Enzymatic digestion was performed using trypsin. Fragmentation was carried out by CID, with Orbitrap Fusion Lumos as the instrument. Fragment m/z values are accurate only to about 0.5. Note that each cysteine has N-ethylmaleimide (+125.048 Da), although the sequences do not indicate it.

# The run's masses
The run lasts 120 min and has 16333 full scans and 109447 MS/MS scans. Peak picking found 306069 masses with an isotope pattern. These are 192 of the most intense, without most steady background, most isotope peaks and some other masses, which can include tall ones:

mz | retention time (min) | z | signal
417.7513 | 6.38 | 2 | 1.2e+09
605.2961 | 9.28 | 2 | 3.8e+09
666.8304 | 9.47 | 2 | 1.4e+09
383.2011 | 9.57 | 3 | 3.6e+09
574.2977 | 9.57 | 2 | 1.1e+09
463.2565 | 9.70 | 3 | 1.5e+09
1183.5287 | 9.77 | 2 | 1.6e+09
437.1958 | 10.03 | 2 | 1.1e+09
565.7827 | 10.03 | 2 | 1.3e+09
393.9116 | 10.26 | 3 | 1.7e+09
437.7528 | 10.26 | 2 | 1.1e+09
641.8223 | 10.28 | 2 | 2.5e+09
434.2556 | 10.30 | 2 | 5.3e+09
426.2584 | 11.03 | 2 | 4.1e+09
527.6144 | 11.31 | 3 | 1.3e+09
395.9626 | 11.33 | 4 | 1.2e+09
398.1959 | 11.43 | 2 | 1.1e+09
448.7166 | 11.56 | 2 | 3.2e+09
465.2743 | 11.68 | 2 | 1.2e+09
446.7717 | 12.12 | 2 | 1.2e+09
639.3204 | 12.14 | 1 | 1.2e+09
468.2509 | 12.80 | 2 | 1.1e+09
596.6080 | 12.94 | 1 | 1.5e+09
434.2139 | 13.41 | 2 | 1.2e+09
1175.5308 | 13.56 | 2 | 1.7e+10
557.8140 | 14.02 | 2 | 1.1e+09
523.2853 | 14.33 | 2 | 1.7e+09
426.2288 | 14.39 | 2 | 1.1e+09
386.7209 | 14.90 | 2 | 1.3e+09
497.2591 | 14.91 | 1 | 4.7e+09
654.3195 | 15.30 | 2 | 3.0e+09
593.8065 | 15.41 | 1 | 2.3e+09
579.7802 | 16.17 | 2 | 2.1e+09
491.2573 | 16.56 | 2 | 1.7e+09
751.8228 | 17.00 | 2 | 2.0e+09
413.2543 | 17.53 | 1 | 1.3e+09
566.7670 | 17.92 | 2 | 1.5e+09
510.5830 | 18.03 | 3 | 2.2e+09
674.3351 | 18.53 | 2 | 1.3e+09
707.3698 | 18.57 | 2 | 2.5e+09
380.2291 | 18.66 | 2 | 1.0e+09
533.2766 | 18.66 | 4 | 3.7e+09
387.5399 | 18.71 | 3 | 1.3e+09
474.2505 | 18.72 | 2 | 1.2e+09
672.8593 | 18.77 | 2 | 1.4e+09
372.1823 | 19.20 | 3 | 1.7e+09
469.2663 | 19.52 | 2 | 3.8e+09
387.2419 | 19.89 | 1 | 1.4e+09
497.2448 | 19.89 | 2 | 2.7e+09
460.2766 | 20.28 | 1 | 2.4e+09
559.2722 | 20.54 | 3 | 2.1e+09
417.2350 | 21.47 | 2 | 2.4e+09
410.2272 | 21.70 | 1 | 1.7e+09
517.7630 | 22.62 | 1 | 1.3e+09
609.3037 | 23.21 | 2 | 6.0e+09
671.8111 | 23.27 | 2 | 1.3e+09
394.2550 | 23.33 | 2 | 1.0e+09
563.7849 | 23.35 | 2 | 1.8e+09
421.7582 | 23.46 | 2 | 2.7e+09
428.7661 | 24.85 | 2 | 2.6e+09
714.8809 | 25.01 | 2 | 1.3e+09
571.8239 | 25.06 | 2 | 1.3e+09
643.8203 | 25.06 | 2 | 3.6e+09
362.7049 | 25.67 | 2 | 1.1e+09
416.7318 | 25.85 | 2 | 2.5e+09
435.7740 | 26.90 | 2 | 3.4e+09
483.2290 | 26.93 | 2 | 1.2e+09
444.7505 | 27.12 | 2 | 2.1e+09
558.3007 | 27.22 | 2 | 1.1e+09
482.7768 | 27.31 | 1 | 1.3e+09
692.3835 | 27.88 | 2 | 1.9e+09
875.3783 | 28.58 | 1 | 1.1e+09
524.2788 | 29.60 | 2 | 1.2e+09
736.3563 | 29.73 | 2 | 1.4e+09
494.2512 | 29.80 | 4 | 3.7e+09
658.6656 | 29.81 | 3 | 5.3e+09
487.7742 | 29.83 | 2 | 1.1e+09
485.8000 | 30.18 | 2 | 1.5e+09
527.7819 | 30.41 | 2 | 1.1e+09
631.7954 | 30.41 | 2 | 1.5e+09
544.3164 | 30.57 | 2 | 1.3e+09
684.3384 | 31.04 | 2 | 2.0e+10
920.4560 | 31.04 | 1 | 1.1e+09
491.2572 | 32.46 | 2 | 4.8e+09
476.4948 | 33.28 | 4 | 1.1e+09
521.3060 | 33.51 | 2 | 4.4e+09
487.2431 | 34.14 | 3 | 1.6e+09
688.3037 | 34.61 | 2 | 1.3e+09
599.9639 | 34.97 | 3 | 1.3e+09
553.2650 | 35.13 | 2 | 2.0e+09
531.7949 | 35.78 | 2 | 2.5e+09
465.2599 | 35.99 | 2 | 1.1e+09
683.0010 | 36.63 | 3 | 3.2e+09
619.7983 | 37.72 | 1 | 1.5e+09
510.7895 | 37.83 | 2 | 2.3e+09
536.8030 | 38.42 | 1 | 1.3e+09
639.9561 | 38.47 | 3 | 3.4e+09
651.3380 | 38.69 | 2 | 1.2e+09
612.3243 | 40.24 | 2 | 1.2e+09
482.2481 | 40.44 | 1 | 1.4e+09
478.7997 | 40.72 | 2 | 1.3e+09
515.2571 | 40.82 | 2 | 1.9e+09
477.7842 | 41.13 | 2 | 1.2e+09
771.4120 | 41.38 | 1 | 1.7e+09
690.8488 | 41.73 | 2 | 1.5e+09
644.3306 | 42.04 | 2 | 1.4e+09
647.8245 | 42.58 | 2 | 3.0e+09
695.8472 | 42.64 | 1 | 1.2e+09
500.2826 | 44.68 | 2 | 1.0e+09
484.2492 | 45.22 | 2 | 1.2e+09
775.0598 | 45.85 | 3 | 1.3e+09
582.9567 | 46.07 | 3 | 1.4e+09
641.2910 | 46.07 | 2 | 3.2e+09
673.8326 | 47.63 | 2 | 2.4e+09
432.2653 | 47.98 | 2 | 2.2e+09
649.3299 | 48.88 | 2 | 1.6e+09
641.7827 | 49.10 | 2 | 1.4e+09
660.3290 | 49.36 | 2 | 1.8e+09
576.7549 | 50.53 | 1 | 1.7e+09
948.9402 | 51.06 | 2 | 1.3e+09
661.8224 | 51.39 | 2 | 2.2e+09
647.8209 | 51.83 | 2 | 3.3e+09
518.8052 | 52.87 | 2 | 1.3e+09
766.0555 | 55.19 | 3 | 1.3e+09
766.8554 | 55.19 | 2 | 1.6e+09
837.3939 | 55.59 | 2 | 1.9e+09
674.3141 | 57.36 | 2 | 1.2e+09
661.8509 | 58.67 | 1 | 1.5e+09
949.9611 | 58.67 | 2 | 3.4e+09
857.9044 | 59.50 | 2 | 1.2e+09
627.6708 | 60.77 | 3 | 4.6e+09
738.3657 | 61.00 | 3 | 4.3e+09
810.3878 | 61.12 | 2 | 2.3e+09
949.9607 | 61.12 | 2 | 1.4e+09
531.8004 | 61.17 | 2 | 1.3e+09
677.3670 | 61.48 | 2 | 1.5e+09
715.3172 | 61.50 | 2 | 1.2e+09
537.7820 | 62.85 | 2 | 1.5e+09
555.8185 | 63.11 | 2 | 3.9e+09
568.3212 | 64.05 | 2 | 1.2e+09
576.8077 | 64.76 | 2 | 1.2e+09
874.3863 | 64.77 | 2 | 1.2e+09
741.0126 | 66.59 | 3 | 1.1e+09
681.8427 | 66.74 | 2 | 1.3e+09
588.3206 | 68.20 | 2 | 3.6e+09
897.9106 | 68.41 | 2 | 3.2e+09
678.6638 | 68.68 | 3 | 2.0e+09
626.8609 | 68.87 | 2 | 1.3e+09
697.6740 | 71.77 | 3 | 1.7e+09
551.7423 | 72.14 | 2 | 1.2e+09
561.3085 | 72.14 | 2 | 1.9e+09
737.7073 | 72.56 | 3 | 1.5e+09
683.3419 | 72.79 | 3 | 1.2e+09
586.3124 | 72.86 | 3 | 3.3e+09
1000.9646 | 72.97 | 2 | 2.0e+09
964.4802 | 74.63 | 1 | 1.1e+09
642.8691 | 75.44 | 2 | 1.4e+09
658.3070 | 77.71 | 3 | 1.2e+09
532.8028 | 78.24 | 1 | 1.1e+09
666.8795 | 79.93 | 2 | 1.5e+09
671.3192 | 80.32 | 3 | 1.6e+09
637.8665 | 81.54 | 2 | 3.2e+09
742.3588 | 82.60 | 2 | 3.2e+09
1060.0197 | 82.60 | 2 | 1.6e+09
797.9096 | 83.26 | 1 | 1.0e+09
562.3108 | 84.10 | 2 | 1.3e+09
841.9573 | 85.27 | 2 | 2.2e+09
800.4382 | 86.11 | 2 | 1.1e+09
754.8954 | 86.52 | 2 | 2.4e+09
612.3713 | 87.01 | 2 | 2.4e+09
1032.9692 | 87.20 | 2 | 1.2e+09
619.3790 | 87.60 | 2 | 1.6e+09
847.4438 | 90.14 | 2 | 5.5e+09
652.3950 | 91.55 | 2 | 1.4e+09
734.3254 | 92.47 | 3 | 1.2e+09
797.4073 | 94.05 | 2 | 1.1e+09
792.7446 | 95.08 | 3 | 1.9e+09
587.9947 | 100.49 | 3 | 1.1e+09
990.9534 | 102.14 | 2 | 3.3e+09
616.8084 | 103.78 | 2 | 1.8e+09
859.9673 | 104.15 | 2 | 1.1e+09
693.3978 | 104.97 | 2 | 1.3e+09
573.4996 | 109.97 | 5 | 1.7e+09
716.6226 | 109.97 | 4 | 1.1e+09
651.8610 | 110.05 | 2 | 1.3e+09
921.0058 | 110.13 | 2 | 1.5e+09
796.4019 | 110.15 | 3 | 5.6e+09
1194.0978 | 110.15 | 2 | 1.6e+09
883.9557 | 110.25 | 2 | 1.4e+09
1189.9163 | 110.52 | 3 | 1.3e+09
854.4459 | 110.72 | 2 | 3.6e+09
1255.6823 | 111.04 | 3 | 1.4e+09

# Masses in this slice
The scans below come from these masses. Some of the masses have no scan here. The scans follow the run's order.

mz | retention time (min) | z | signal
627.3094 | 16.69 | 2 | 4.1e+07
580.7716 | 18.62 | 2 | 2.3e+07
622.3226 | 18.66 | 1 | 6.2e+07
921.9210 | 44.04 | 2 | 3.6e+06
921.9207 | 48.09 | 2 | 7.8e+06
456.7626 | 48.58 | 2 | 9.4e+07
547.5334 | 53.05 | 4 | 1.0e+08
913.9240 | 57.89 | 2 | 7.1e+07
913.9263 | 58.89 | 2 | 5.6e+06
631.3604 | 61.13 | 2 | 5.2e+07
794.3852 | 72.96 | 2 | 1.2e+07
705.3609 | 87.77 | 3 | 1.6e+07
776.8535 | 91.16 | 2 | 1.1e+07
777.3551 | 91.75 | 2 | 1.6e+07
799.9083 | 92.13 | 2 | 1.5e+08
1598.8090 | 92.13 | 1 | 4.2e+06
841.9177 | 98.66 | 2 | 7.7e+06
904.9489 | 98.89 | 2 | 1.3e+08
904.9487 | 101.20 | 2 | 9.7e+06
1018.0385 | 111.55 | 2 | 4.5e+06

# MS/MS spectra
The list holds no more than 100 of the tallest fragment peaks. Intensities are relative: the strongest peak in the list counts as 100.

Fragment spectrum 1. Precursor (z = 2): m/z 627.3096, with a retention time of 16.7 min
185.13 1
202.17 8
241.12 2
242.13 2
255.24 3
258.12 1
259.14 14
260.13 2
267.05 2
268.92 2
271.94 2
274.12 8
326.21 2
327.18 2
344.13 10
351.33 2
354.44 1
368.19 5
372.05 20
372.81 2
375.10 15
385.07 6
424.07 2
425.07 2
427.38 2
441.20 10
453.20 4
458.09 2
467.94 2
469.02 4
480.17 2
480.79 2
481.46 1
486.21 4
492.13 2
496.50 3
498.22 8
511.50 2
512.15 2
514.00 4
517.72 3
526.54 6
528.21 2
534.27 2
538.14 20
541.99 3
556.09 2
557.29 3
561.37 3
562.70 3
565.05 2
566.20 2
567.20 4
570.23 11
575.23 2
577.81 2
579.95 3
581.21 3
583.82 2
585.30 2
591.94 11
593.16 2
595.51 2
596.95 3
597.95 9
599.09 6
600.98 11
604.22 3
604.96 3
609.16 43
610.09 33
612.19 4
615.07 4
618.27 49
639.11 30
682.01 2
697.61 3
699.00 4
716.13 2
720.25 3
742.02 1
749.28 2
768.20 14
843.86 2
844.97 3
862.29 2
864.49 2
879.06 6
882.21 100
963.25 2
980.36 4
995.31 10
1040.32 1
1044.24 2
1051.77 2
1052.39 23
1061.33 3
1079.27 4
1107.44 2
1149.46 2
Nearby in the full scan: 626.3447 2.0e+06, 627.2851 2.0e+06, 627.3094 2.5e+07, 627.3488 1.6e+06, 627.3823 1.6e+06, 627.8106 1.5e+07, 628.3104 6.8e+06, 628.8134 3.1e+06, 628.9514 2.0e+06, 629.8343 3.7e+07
Fragment assignments: y_2 at 274.12, y_3 at 375.10, y_4 at 538.14, y_5 at 639.11, y_6 at 768.20, y_7 at 882.21, y_8 at 995.31, y_8++ at 498.22, y_9 at 1052.39, y_10++ at 570.23, b_3 at 259.14, b_4 at 372.05, b_5 at 486.21, b_6 at 615.07, b_7 at 716.13, b_9 at 980.36, b_10 at 1079.27, b_5-NH3 at 469.02, b_6-NH3 at 597.95, b_8-NH3 at 862.29, b_10-H2O at 1061.33, a_4 at 344.13, p-H2O++ at 618.27
Candidate sequences:
  NSGINETYTVR - 0.99

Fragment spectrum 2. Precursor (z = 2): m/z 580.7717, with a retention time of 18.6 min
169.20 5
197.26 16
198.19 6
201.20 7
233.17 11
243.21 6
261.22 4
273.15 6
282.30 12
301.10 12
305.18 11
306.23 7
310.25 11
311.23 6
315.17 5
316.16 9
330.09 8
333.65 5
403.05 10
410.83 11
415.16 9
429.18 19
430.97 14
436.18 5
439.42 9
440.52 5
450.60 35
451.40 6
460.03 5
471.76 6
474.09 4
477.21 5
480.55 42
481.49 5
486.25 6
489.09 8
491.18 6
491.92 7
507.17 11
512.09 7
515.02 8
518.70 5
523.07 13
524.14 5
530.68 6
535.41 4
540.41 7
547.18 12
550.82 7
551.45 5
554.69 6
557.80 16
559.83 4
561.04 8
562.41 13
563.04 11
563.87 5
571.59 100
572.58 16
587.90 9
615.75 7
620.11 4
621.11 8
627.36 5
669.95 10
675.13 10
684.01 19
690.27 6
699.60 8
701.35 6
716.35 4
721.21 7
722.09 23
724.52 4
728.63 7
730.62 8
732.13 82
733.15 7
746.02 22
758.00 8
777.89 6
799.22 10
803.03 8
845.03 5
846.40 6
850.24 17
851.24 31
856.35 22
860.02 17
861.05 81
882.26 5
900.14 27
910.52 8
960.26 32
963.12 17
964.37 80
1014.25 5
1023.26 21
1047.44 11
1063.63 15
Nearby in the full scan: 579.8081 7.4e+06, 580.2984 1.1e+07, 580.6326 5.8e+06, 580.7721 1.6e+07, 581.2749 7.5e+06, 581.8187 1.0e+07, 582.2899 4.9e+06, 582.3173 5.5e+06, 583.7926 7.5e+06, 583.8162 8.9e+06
Fragment assignments: y_2 at 403.05, y_3 at 474.09, y_4 at 587.90, y_5 at 675.13, y_6 at 732.13, y_7 at 861.05, y_7++ at 430.97, y_8 at 960.26, y_8++ at 480.55, y_9 at 1047.44, b_4 at 429.18, b_5 at 486.25, p-H2O++ at 571.59, y_6 13C at 733.15
Candidate sequences:
  ISVEGSNACR - 0.98

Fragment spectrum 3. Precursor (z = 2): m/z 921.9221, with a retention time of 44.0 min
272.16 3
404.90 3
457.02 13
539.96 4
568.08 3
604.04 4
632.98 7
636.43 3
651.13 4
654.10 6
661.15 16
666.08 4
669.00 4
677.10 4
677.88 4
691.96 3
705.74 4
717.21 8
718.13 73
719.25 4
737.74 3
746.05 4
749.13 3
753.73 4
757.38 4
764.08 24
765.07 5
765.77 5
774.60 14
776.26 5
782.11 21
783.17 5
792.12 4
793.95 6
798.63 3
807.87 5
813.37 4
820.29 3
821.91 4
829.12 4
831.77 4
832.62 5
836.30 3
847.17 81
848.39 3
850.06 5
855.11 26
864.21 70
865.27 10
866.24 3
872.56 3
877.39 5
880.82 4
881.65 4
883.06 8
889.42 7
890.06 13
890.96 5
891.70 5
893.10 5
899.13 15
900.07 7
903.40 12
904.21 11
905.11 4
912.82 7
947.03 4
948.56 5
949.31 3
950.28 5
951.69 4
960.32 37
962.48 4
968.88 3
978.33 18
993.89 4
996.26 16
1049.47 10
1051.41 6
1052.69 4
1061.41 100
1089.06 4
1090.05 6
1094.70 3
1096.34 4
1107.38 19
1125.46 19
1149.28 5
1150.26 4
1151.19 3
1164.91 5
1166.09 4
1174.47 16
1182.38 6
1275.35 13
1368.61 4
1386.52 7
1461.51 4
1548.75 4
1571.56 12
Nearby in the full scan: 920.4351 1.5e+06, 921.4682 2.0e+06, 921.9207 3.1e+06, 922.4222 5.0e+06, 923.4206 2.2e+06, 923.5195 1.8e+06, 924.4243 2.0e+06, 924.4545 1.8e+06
Fragment assignments: y_4 at 457.02, y_5 at 604.04, y_6 at 661.15, y_7 at 718.13, y_8 at 847.17, y_9 at 960.32, y_10 at 1061.41, y_11 at 1174.47, y_12 at 1275.35, y_14 at 1461.51, y_15++ at 774.60, b_5 at 568.08, b_6 at 669.00, b_7 at 782.11, b_8 at 883.06, b_9 at 996.26, b_10 at 1125.46, b_11 at 1182.38, b_15 at 1571.56, b_16++ at 864.21, y_8-H2O at 829.12, b_6-H2O at 651.13, b_7-H2O at 764.08, b_9-H2O at 978.33, b_10-H2O at 1107.38, a_5 at 539.96, a_8 or b_16-H2O++ at 855.11, y_7 13C at 719.25, b_7-H2O 13C at 765.07, b_7 13C at 783.17
Candidate sequences:
  YMSGETITLEGGM[Oxidation]GQRP - 0.99

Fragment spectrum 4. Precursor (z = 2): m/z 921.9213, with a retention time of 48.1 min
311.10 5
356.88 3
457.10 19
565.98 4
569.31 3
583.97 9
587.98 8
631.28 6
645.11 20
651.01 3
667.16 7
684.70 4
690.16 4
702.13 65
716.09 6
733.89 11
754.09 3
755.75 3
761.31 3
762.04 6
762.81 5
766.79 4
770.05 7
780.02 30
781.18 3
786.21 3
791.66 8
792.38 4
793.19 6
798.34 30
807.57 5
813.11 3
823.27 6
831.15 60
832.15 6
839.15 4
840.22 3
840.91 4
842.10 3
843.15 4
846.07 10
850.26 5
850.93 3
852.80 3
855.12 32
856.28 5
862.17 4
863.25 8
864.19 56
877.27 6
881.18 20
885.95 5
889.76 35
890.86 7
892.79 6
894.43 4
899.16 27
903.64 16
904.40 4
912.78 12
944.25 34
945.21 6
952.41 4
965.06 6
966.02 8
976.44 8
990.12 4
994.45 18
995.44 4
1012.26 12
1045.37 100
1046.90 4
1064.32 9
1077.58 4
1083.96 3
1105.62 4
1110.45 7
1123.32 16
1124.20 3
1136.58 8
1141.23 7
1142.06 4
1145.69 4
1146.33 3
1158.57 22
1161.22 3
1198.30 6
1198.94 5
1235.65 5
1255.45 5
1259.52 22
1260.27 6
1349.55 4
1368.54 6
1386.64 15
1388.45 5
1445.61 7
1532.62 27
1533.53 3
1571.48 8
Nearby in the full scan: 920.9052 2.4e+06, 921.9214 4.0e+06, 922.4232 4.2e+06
Same precursor as scan 3, but 4 min later. A modification may sit on another residue here, which would move the fragments between the two sites. The peaks in common include that scan's b_15, b_16++ and y_4.
Fragment assignments: y_4 at 457.10, y_6 at 645.11, y_7 at 702.13, y_8 at 831.15, y_9 at 944.25, y_10 at 1045.37, y_11 at 1158.57, y_12 at 1259.52, y_13 at 1388.45, y_14 at 1445.61, y_15 at 1532.62, b_5 at 583.97, b_7 at 798.34, b_8 at 899.16, b_9 at 1012.26, b_11 at 1198.30, b_12 at 1255.45, b_15 at 1571.48, b_16++ at 864.19, y_8-H2O at 813.11, b_5-H2O at 565.98, b_6-H2O at 667.16, b_7-H2O at 780.02, b_8-H2O at 881.18, b_10-H2O at 1123.32, p-H2O++ at 912.78, y_8 13C at 832.15, y_9 13C at 945.21, b_10-H2O 13C at 1124.20, y_15 13C at 1533.53
Candidate sequences:
  YM[Oxidation]SGETITLEGGMGQRP - 0.99

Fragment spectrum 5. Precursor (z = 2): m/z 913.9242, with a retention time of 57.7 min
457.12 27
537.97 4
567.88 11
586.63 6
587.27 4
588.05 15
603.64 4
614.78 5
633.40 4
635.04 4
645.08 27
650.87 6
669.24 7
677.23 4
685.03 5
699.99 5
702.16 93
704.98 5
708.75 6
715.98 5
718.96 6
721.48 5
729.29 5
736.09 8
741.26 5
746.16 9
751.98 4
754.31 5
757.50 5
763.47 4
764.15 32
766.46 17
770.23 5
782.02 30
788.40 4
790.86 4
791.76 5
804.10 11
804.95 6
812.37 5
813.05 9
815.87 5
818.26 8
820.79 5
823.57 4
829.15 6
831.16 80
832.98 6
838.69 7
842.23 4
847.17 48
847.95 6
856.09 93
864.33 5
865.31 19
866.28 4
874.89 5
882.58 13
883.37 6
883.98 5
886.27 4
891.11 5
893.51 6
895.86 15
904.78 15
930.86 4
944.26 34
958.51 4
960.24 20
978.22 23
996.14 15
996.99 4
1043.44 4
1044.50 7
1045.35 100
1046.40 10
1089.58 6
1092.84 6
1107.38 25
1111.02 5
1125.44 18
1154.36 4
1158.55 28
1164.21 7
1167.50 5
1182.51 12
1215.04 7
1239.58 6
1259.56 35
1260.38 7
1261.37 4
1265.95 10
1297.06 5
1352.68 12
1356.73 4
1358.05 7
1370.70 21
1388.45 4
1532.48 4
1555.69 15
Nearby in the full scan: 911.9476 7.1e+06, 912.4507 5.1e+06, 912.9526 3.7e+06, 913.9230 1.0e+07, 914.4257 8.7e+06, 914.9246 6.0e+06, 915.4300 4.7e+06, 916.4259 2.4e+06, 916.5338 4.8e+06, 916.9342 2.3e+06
Compared with scan 4, the neutral mass is about 15.99 Da lighter. Recurring here: scan 4's y_7, y_8, y_9, y_10, y_11, y_12, y_13 and y_15. Shifted by that mass: that scan's b_5 to 567.88, b_7 to 782.02, b_9 to 996.14, b_11 to 1182.51, b_12 to 1239.58.
Fragment assignments: y_4 at 457.12, y_5 at 588.05, y_6 at 645.08, y_7 at 702.16, y_8 at 831.16, y_9 at 944.26, y_10 at 1045.35, y_11 at 1158.55, y_12 at 1259.56, y_13 at 1388.45, y_15 at 1532.48, b_5 at 567.88, b_6 at 669.24, b_7 at 782.02, b_9 at 996.14, b_10 at 1125.44, b_11 at 1182.51, b_12 at 1239.58, b_15 at 1555.69, b_16++ at 856.09, b_7-H2O at 764.15, b_8-H2O at 865.31, b_9-H2O at 978.22, b_10-H2O at 1107.38, a_7 at 754.31, p-H2O++ at 904.78, b_8-H2O 13C at 866.28, b_9 13C at 996.99, y_10 13C at 1046.40, y_12 13C at 1260.38
Candidate sequences:
  YMSGETITLEGGMGQRP - 0.99

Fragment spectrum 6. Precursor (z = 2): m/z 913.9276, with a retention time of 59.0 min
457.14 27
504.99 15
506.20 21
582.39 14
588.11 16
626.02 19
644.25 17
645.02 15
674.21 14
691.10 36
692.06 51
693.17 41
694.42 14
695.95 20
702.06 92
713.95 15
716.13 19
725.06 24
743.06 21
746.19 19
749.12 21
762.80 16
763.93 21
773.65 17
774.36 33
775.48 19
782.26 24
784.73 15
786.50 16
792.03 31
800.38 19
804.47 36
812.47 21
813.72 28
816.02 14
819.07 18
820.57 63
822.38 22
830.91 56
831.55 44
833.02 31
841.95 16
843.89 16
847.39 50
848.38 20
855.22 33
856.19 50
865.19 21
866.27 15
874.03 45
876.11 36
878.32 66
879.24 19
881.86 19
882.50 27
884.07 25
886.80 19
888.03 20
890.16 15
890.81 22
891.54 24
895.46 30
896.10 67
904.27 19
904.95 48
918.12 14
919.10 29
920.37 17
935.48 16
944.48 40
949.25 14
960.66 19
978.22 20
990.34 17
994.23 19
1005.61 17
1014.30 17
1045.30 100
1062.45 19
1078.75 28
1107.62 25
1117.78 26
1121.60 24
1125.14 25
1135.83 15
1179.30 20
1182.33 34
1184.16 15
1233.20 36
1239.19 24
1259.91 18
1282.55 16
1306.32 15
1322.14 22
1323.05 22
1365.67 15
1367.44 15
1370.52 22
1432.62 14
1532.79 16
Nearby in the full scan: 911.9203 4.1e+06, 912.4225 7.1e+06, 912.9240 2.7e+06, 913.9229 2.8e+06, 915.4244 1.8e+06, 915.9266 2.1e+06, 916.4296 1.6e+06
Same precursor as scan 5. The peaks in common include that scan's b_12, b_16++, y_4, y_5, y_7, y_8, y_9 and y_10.
Fragment assignments: y_4 at 457.14, y_5 at 588.11, y_7 at 702.06, y_8 at 830.91, y_9 at 944.48, y_10 at 1045.30, b_7 at 782.26, b_10 at 1125.14, b_11 at 1182.33, b_12 at 1239.19, b_16++ at 856.19, b_8-H2O at 865.19, b_9-H2O at 978.22, b_13 or y_13-H2O at 1370.52, p-H2O++ at 904.95, b_8-H2O 13C at 866.27
Candidate sequences:
  YMSGETITLEGGMGQRP - 0.99

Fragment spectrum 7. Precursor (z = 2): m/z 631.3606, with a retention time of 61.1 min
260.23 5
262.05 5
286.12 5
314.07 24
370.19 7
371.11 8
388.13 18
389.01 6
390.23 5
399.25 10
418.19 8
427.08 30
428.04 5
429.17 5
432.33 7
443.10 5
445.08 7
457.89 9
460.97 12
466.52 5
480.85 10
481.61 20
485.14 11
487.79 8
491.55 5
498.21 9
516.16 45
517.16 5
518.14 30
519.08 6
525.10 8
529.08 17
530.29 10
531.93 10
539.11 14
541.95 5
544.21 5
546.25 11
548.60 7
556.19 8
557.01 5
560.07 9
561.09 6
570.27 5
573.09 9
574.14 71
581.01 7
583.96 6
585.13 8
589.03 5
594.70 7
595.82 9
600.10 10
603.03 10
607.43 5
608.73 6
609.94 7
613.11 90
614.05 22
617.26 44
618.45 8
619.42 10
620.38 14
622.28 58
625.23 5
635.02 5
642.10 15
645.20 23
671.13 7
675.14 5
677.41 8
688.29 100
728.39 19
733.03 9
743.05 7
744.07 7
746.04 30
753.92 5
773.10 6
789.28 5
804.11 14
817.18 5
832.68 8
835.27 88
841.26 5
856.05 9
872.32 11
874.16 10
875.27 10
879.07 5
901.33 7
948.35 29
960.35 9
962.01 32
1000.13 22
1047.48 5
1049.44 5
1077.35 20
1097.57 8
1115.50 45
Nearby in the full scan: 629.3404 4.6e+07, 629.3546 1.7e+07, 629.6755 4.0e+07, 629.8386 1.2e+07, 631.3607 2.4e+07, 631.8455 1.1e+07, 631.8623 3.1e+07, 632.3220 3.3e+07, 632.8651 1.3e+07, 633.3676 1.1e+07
Fragment assignments: y_3 at 388.13, y_4 at 516.16, y_5 at 617.26, y_6 at 688.29, y_7 at 835.27, y_8 at 948.35, y_9 at 1077.35, y_9++ at 539.11, b_3 at 314.07, b_4 at 427.08, b_5 at 574.14, b_6 at 645.20, b_10 at 1115.50, y_3-H2O at 370.19, y_3-NH3 at 371.11, y_4-H2O at 498.21, b_5-H2O at 556.19, a_3 at 286.12, p-H2O++ at 622.28, y_3 13C at 389.01, b_4 13C at 428.04, y_4 13C at 517.16, y_5 13C at 618.45
Candidate sequences:
  LAELFATQQLK - 0.99

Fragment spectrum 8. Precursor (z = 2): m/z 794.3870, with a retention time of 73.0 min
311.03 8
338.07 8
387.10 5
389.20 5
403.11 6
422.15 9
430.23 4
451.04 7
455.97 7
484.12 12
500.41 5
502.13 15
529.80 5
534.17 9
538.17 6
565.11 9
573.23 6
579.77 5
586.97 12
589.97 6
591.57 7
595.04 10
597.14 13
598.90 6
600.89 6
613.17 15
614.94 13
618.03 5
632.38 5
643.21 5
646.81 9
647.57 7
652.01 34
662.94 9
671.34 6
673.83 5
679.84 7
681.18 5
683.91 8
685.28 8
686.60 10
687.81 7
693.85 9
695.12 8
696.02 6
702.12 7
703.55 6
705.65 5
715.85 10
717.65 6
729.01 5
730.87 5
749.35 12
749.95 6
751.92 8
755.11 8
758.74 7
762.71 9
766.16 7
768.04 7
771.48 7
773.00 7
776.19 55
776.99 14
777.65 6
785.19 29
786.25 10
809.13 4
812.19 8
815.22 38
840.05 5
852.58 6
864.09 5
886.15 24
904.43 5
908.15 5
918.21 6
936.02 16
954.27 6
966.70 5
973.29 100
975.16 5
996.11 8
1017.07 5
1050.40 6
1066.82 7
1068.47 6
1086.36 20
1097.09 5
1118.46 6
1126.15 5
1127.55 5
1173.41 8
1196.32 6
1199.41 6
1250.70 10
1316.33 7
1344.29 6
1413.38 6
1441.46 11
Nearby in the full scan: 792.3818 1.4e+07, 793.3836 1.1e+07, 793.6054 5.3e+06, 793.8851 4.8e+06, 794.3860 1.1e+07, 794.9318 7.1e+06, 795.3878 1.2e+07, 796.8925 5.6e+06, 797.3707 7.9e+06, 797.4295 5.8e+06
Fragment assignments: y_2 at 338.07, y_3 at 451.04, y_4 at 565.11, y_5 at 652.01, y_6 at 815.22, y_7 at 886.15, y_8 at 973.29, y_9 at 1086.36, y_11 at 1316.33, b_4 at 387.10, b_5 at 502.13, b_6 at 614.94, b_7 at 702.12, b_9 at 936.02, b_13 at 1413.38, b_5-H2O at 484.12, b_6-H2O at 597.14, b_8-H2O at 755.11, b_9-H2O at 918.21, p-H2O++ at 785.19
Candidate sequences:
  LSADDISAYSNLYR - 0.99

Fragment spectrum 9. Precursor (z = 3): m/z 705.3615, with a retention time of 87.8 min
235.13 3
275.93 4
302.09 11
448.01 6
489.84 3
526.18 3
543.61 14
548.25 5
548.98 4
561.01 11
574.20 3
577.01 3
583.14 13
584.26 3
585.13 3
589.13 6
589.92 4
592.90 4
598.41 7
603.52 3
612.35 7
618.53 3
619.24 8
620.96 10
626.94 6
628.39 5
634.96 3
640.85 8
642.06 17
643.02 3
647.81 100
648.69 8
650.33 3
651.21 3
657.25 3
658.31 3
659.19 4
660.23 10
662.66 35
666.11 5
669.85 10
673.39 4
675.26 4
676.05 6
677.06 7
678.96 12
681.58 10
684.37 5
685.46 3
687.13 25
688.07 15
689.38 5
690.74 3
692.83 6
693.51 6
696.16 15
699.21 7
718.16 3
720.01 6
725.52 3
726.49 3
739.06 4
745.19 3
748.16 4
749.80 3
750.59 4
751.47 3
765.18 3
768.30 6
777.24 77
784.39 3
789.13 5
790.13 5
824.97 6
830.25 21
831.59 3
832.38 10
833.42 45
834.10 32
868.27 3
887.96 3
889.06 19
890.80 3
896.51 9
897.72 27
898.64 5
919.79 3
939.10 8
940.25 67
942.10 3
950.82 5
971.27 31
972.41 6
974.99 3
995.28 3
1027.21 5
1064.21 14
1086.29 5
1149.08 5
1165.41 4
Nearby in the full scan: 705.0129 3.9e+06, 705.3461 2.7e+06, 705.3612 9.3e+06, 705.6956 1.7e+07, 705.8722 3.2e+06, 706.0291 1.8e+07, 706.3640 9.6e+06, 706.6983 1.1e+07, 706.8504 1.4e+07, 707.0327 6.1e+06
Fragment assignments: nothing assigned
Candidate sequences: none found

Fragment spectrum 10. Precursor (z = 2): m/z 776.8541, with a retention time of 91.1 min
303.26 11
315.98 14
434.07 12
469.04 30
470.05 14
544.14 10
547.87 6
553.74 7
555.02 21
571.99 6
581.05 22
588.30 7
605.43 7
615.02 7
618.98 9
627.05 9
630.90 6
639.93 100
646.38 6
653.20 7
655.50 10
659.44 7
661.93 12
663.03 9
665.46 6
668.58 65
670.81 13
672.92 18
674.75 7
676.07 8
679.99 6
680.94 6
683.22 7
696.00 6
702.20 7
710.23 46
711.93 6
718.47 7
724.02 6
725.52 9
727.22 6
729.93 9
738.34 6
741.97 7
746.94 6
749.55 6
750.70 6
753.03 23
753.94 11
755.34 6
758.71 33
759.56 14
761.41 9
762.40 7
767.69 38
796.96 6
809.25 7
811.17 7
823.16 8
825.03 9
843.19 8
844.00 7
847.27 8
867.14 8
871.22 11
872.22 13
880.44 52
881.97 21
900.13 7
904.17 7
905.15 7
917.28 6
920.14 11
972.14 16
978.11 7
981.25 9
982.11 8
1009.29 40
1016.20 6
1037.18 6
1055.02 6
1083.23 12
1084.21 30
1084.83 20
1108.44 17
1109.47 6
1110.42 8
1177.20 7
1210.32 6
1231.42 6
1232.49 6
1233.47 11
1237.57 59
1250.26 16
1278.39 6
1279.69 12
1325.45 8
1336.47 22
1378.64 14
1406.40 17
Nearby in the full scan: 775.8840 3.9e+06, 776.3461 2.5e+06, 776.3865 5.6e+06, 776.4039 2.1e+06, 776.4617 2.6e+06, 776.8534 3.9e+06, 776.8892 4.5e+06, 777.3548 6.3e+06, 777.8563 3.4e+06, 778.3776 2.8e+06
Fragment assignments: y_3 at 303.26, y_4 at 434.07, y_5 at 581.05, y_6 at 710.23, y_7 at 823.16, y_8 at 880.44, y_9 at 1009.29, y_10 at 1237.57, y_11 at 1336.47, y_11++ at 668.58, b_3 at 315.98, b_4 at 544.14, b_5 at 672.92, b_6 at 729.93, b_7 at 843.19, b_8 at 972.14, b_10 at 1250.26, b_12 at 1406.40, b_6-H2O at 711.93, b_7-H2O at 825.03, p-H2O++ at 767.69
Candidate sequences:
  SEVCEGLEFMGVK - 0.99

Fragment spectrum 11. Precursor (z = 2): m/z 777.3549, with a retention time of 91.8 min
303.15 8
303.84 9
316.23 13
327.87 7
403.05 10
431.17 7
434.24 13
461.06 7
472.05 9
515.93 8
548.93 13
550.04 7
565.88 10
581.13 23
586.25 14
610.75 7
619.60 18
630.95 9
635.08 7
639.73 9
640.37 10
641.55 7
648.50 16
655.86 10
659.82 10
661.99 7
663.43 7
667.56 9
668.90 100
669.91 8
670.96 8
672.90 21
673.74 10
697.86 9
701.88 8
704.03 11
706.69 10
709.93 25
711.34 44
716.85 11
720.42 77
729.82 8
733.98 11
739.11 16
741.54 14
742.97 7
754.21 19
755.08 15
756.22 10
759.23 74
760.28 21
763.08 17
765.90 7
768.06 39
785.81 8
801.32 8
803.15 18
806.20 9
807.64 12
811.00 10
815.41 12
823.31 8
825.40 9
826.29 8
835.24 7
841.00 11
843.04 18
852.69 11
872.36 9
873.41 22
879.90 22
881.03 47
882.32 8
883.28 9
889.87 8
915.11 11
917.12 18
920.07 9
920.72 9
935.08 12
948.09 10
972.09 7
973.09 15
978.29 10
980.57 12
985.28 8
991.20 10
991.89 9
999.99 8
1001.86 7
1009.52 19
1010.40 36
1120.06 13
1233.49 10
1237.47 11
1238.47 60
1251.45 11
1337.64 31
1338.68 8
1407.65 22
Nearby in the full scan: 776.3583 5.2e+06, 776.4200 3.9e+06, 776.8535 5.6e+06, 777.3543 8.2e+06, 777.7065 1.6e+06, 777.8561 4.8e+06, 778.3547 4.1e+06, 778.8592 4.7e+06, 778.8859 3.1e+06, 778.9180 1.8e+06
Fragment assignments: y_5 at 581.13, y_6 at 709.93, y_7 at 823.31, y_10 at 1237.47, y_11++ at 668.90, b_5 at 672.90, b_6 at 729.82, b_7 at 843.04, b_8 at 972.09, y_7-NH3 at 806.20, y_9-H2O at 991.20, a_4 at 515.93, a_6 at 701.88, p-H2O++ at 768.06, b_5 13C at 673.74
Candidate sequences:
  SEVCEGLEFMGVK via the M+1 peak - 0.99

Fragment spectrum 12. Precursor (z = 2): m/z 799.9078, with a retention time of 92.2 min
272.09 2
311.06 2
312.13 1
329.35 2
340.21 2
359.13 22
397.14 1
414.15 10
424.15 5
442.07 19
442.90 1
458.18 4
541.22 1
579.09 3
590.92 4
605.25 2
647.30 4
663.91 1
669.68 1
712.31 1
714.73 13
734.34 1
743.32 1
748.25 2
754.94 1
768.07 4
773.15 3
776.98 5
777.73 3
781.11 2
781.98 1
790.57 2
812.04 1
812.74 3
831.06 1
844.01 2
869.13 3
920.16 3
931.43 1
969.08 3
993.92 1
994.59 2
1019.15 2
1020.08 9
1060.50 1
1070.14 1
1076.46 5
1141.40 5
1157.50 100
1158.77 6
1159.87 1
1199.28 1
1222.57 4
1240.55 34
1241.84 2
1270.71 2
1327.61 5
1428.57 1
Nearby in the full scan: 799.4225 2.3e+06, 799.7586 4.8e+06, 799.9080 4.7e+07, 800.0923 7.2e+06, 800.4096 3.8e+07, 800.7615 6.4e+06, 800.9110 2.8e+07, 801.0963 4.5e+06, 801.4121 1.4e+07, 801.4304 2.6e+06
Fragment assignments: y_3 at 359.13, y_4 at 458.18, y_5 at 605.25, y_9 at 1157.50, y_9++ at 579.09, y_11 at 1327.61, y_12++ at 714.73, b_5 at 442.07, b_9 at 994.59, b_10 at 1141.40, b_11 at 1240.55, b_5-H2O at 424.15, b_11-H2O at 1222.57, a_5 at 414.15, b_5 13C at 442.90
Candidate sequences:
  GITGLPEYYFVPDK - 0.99

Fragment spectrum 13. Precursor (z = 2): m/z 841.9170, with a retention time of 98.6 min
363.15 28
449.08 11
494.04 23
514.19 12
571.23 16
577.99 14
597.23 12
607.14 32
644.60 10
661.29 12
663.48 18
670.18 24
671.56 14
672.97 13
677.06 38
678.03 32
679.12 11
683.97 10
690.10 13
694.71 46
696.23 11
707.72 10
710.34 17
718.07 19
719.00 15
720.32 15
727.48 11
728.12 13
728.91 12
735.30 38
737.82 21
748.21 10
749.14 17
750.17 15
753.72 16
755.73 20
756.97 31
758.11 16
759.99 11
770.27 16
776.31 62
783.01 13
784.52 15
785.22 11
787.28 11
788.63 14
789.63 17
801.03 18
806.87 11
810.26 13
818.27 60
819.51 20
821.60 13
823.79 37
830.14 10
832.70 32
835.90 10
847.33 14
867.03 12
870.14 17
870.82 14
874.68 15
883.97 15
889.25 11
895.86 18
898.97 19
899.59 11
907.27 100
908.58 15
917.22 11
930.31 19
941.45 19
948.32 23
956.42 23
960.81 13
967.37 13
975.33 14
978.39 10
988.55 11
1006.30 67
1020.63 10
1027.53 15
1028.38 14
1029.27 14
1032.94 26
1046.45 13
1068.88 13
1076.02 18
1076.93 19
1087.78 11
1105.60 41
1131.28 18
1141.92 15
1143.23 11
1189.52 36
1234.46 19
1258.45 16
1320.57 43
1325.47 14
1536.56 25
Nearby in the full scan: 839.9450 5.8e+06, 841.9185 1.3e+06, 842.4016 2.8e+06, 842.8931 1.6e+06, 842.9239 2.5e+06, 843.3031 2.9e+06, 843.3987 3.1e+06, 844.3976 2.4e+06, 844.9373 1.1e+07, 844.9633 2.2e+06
Fragment assignments: y_3 at 363.15, y_4 at 494.04, y_5 at 607.14, y_6 at 735.30, y_8 at 907.27, y_9 at 1006.30, y_10 at 1105.60, y_11 at 1234.46, b_4 at 449.08, b_5 at 577.99, b_6 at 677.06, b_7 at 776.31, b_8 at 847.33, b_9 at 948.32, b_11 at 1189.52, b_12 at 1320.57, b_14 at 1536.56, b_9-H2O at 930.31, p-H2O++ at 832.70
Candidate sequences:
  DLGYEVVATQIMDTK - 0.99

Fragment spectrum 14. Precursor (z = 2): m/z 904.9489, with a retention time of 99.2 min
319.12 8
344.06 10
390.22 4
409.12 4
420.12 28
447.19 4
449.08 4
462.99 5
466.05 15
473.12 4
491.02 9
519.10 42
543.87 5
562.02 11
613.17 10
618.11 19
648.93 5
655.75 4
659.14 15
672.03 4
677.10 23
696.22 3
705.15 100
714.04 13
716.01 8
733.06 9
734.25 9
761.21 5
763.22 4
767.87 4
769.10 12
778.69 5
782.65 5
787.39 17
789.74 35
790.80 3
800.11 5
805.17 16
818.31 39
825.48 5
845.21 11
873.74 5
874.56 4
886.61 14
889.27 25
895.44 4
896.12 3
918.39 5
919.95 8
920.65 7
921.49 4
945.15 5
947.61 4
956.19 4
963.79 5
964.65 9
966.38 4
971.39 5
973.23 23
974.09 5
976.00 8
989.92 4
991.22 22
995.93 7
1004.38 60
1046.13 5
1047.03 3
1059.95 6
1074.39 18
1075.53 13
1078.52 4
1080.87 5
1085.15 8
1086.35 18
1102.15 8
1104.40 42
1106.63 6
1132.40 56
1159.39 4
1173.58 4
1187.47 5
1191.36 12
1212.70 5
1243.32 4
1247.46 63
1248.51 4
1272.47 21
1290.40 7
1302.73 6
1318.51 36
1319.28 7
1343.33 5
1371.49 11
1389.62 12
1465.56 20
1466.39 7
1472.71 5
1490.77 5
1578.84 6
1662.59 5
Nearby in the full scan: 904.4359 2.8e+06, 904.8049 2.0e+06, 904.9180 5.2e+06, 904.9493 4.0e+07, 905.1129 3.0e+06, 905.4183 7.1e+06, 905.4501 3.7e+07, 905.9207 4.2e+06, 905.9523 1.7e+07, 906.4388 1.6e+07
Fragment assignments: y_3 at 319.12, y_4 at 420.12, y_5 at 519.10, y_6 at 618.11, y_7 at 705.15, y_8 at 818.31, y_9 at 889.27, y_10 at 1004.38, y_12 at 1132.40, y_13 at 1247.46, y_14 at 1318.51, y_15 at 1465.56, y_15++ at 733.06, y_16++ at 789.74, b_3 at 344.06, b_4 at 491.02, b_5 at 562.02, b_6 at 677.10, b_7 at 734.25, b_8 at 805.17, b_10 at 991.22, b_11 at 1104.40, b_12 at 1191.36, b_13 at 1290.40, b_14 at 1389.62, b_17 at 1662.59, y_17-H2O++ at 845.21, b_4-H2O at 473.12, b_6-H2O at 659.14, b_10-H2O at 973.23, b_11-H2O at 1086.35, b_13-H2O at 1272.47, b_14-H2O at 1371.49, a_4 at 462.99, b_10-H2O 13C at 974.09, y_13 13C at 1248.51, y_15 13C at 1466.39
Candidate sequences:
  TELFADGADAISVVTGDK - 0.99

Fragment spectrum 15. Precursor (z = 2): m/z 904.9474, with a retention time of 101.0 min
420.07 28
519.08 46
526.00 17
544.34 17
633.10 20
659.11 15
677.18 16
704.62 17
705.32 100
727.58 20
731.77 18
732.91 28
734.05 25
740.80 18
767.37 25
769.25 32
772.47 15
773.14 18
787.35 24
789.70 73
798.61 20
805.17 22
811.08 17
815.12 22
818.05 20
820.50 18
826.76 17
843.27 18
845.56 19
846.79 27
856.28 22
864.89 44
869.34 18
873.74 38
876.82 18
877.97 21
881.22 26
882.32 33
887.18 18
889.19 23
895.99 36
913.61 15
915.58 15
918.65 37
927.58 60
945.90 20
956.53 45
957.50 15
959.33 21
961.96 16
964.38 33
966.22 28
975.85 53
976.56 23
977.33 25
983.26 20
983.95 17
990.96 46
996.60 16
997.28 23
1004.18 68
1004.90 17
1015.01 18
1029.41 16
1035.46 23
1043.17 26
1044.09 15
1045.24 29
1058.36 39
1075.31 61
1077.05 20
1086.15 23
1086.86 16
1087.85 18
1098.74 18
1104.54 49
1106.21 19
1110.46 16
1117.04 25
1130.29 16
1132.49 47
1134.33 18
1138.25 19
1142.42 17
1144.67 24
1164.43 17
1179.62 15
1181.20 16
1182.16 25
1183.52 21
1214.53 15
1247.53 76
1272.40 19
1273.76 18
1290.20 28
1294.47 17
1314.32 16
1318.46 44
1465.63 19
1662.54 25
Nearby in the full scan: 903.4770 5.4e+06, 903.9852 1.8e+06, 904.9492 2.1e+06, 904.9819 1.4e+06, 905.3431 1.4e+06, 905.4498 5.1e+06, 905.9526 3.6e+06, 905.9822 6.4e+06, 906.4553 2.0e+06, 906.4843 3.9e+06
The same precursor as scan 14, but 2 min later. The peaks in common include that scan's y_7, y_9, y_10, y_12, y_13, y_14, y_15 and y_16++.
Fragment assignments: y_4 at 420.07, y_5 at 519.08, y_7 at 705.32, y_9 at 889.19, y_10 at 1004.18, y_11 at 1075.31, y_12 at 1132.49, y_13 at 1247.53, y_14 at 1318.46, y_15 at 1465.63, y_16++ at 789.70, b_6 at 677.18, b_8 at 805.17, b_11 at 1104.54, b_17 at 1662.54, b_6-H2O at 659.11, b_8-H2O at 787.35, b_13-H2O at 1272.40, p-H2O++ at 895.99
Candidate sequences:
  TELFADGADAISVVTGDK - 0.99

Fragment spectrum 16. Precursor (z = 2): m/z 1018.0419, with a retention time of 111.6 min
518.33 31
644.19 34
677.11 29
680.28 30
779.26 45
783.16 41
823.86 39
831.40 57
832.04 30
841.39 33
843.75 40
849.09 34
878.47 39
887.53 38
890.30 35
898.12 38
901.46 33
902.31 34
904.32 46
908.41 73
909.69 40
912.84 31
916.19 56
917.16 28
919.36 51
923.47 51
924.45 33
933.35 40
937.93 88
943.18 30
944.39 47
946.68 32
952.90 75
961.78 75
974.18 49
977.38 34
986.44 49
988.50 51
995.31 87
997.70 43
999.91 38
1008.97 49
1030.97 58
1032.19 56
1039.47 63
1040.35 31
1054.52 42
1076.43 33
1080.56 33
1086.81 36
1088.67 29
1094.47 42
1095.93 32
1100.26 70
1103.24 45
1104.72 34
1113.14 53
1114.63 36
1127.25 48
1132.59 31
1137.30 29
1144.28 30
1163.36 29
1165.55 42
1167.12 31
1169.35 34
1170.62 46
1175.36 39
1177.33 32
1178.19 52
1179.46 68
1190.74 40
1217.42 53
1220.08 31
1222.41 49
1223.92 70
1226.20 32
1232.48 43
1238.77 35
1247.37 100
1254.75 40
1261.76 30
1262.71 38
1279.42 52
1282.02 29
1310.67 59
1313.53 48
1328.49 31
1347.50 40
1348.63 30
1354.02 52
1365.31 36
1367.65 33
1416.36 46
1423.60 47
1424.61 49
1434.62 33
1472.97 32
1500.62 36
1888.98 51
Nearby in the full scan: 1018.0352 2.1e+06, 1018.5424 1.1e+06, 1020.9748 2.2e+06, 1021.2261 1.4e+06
Fragment assignments: y_6 at 779.26, y_7 at 908.41, y_9 at 1094.47, y_11 at 1310.67, y_12 at 1423.60, b_14 at 1500.62, b_17 at 1888.98, p-H2O++ at 1008.97, y_12 13C at 1424.61
Candidate sequences:
  GQLEAILSEVSEMIQLFK - 0.90

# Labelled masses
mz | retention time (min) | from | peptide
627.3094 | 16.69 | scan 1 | NSGINETYTVR
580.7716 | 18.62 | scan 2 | ISVEGSNACR
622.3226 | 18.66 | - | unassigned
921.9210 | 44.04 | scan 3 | YMSGETITLEGGM[Oxidation]GQRP
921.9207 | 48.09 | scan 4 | YM[Oxidation]SGETITLEGGMGQRP
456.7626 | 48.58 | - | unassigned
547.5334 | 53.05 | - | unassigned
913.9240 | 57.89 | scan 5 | YMSGETITLEGGMGQRP
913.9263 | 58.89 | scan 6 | YMSGETITLEGGMGQRP
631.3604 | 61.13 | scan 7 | LAELFATQQLK
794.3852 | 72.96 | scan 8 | LSADDISAYSNLYR
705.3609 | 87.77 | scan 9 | unassigned
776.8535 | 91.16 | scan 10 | SEVCEGLEFMGVK
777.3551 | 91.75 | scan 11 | SEVCEGLEFMGVK via the M+1 peak
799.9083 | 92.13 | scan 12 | GITGLPEYYFVPDK
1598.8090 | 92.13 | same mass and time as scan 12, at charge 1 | GITGLPEYYFVPDK
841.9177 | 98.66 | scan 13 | DLGYEVVATQIMDTK
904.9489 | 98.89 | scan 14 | TELFADGADAISVVTGDK
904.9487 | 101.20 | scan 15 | TELFADGADAISVVTGDK
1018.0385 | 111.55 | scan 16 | GQLEAILSEVSEMIQLFK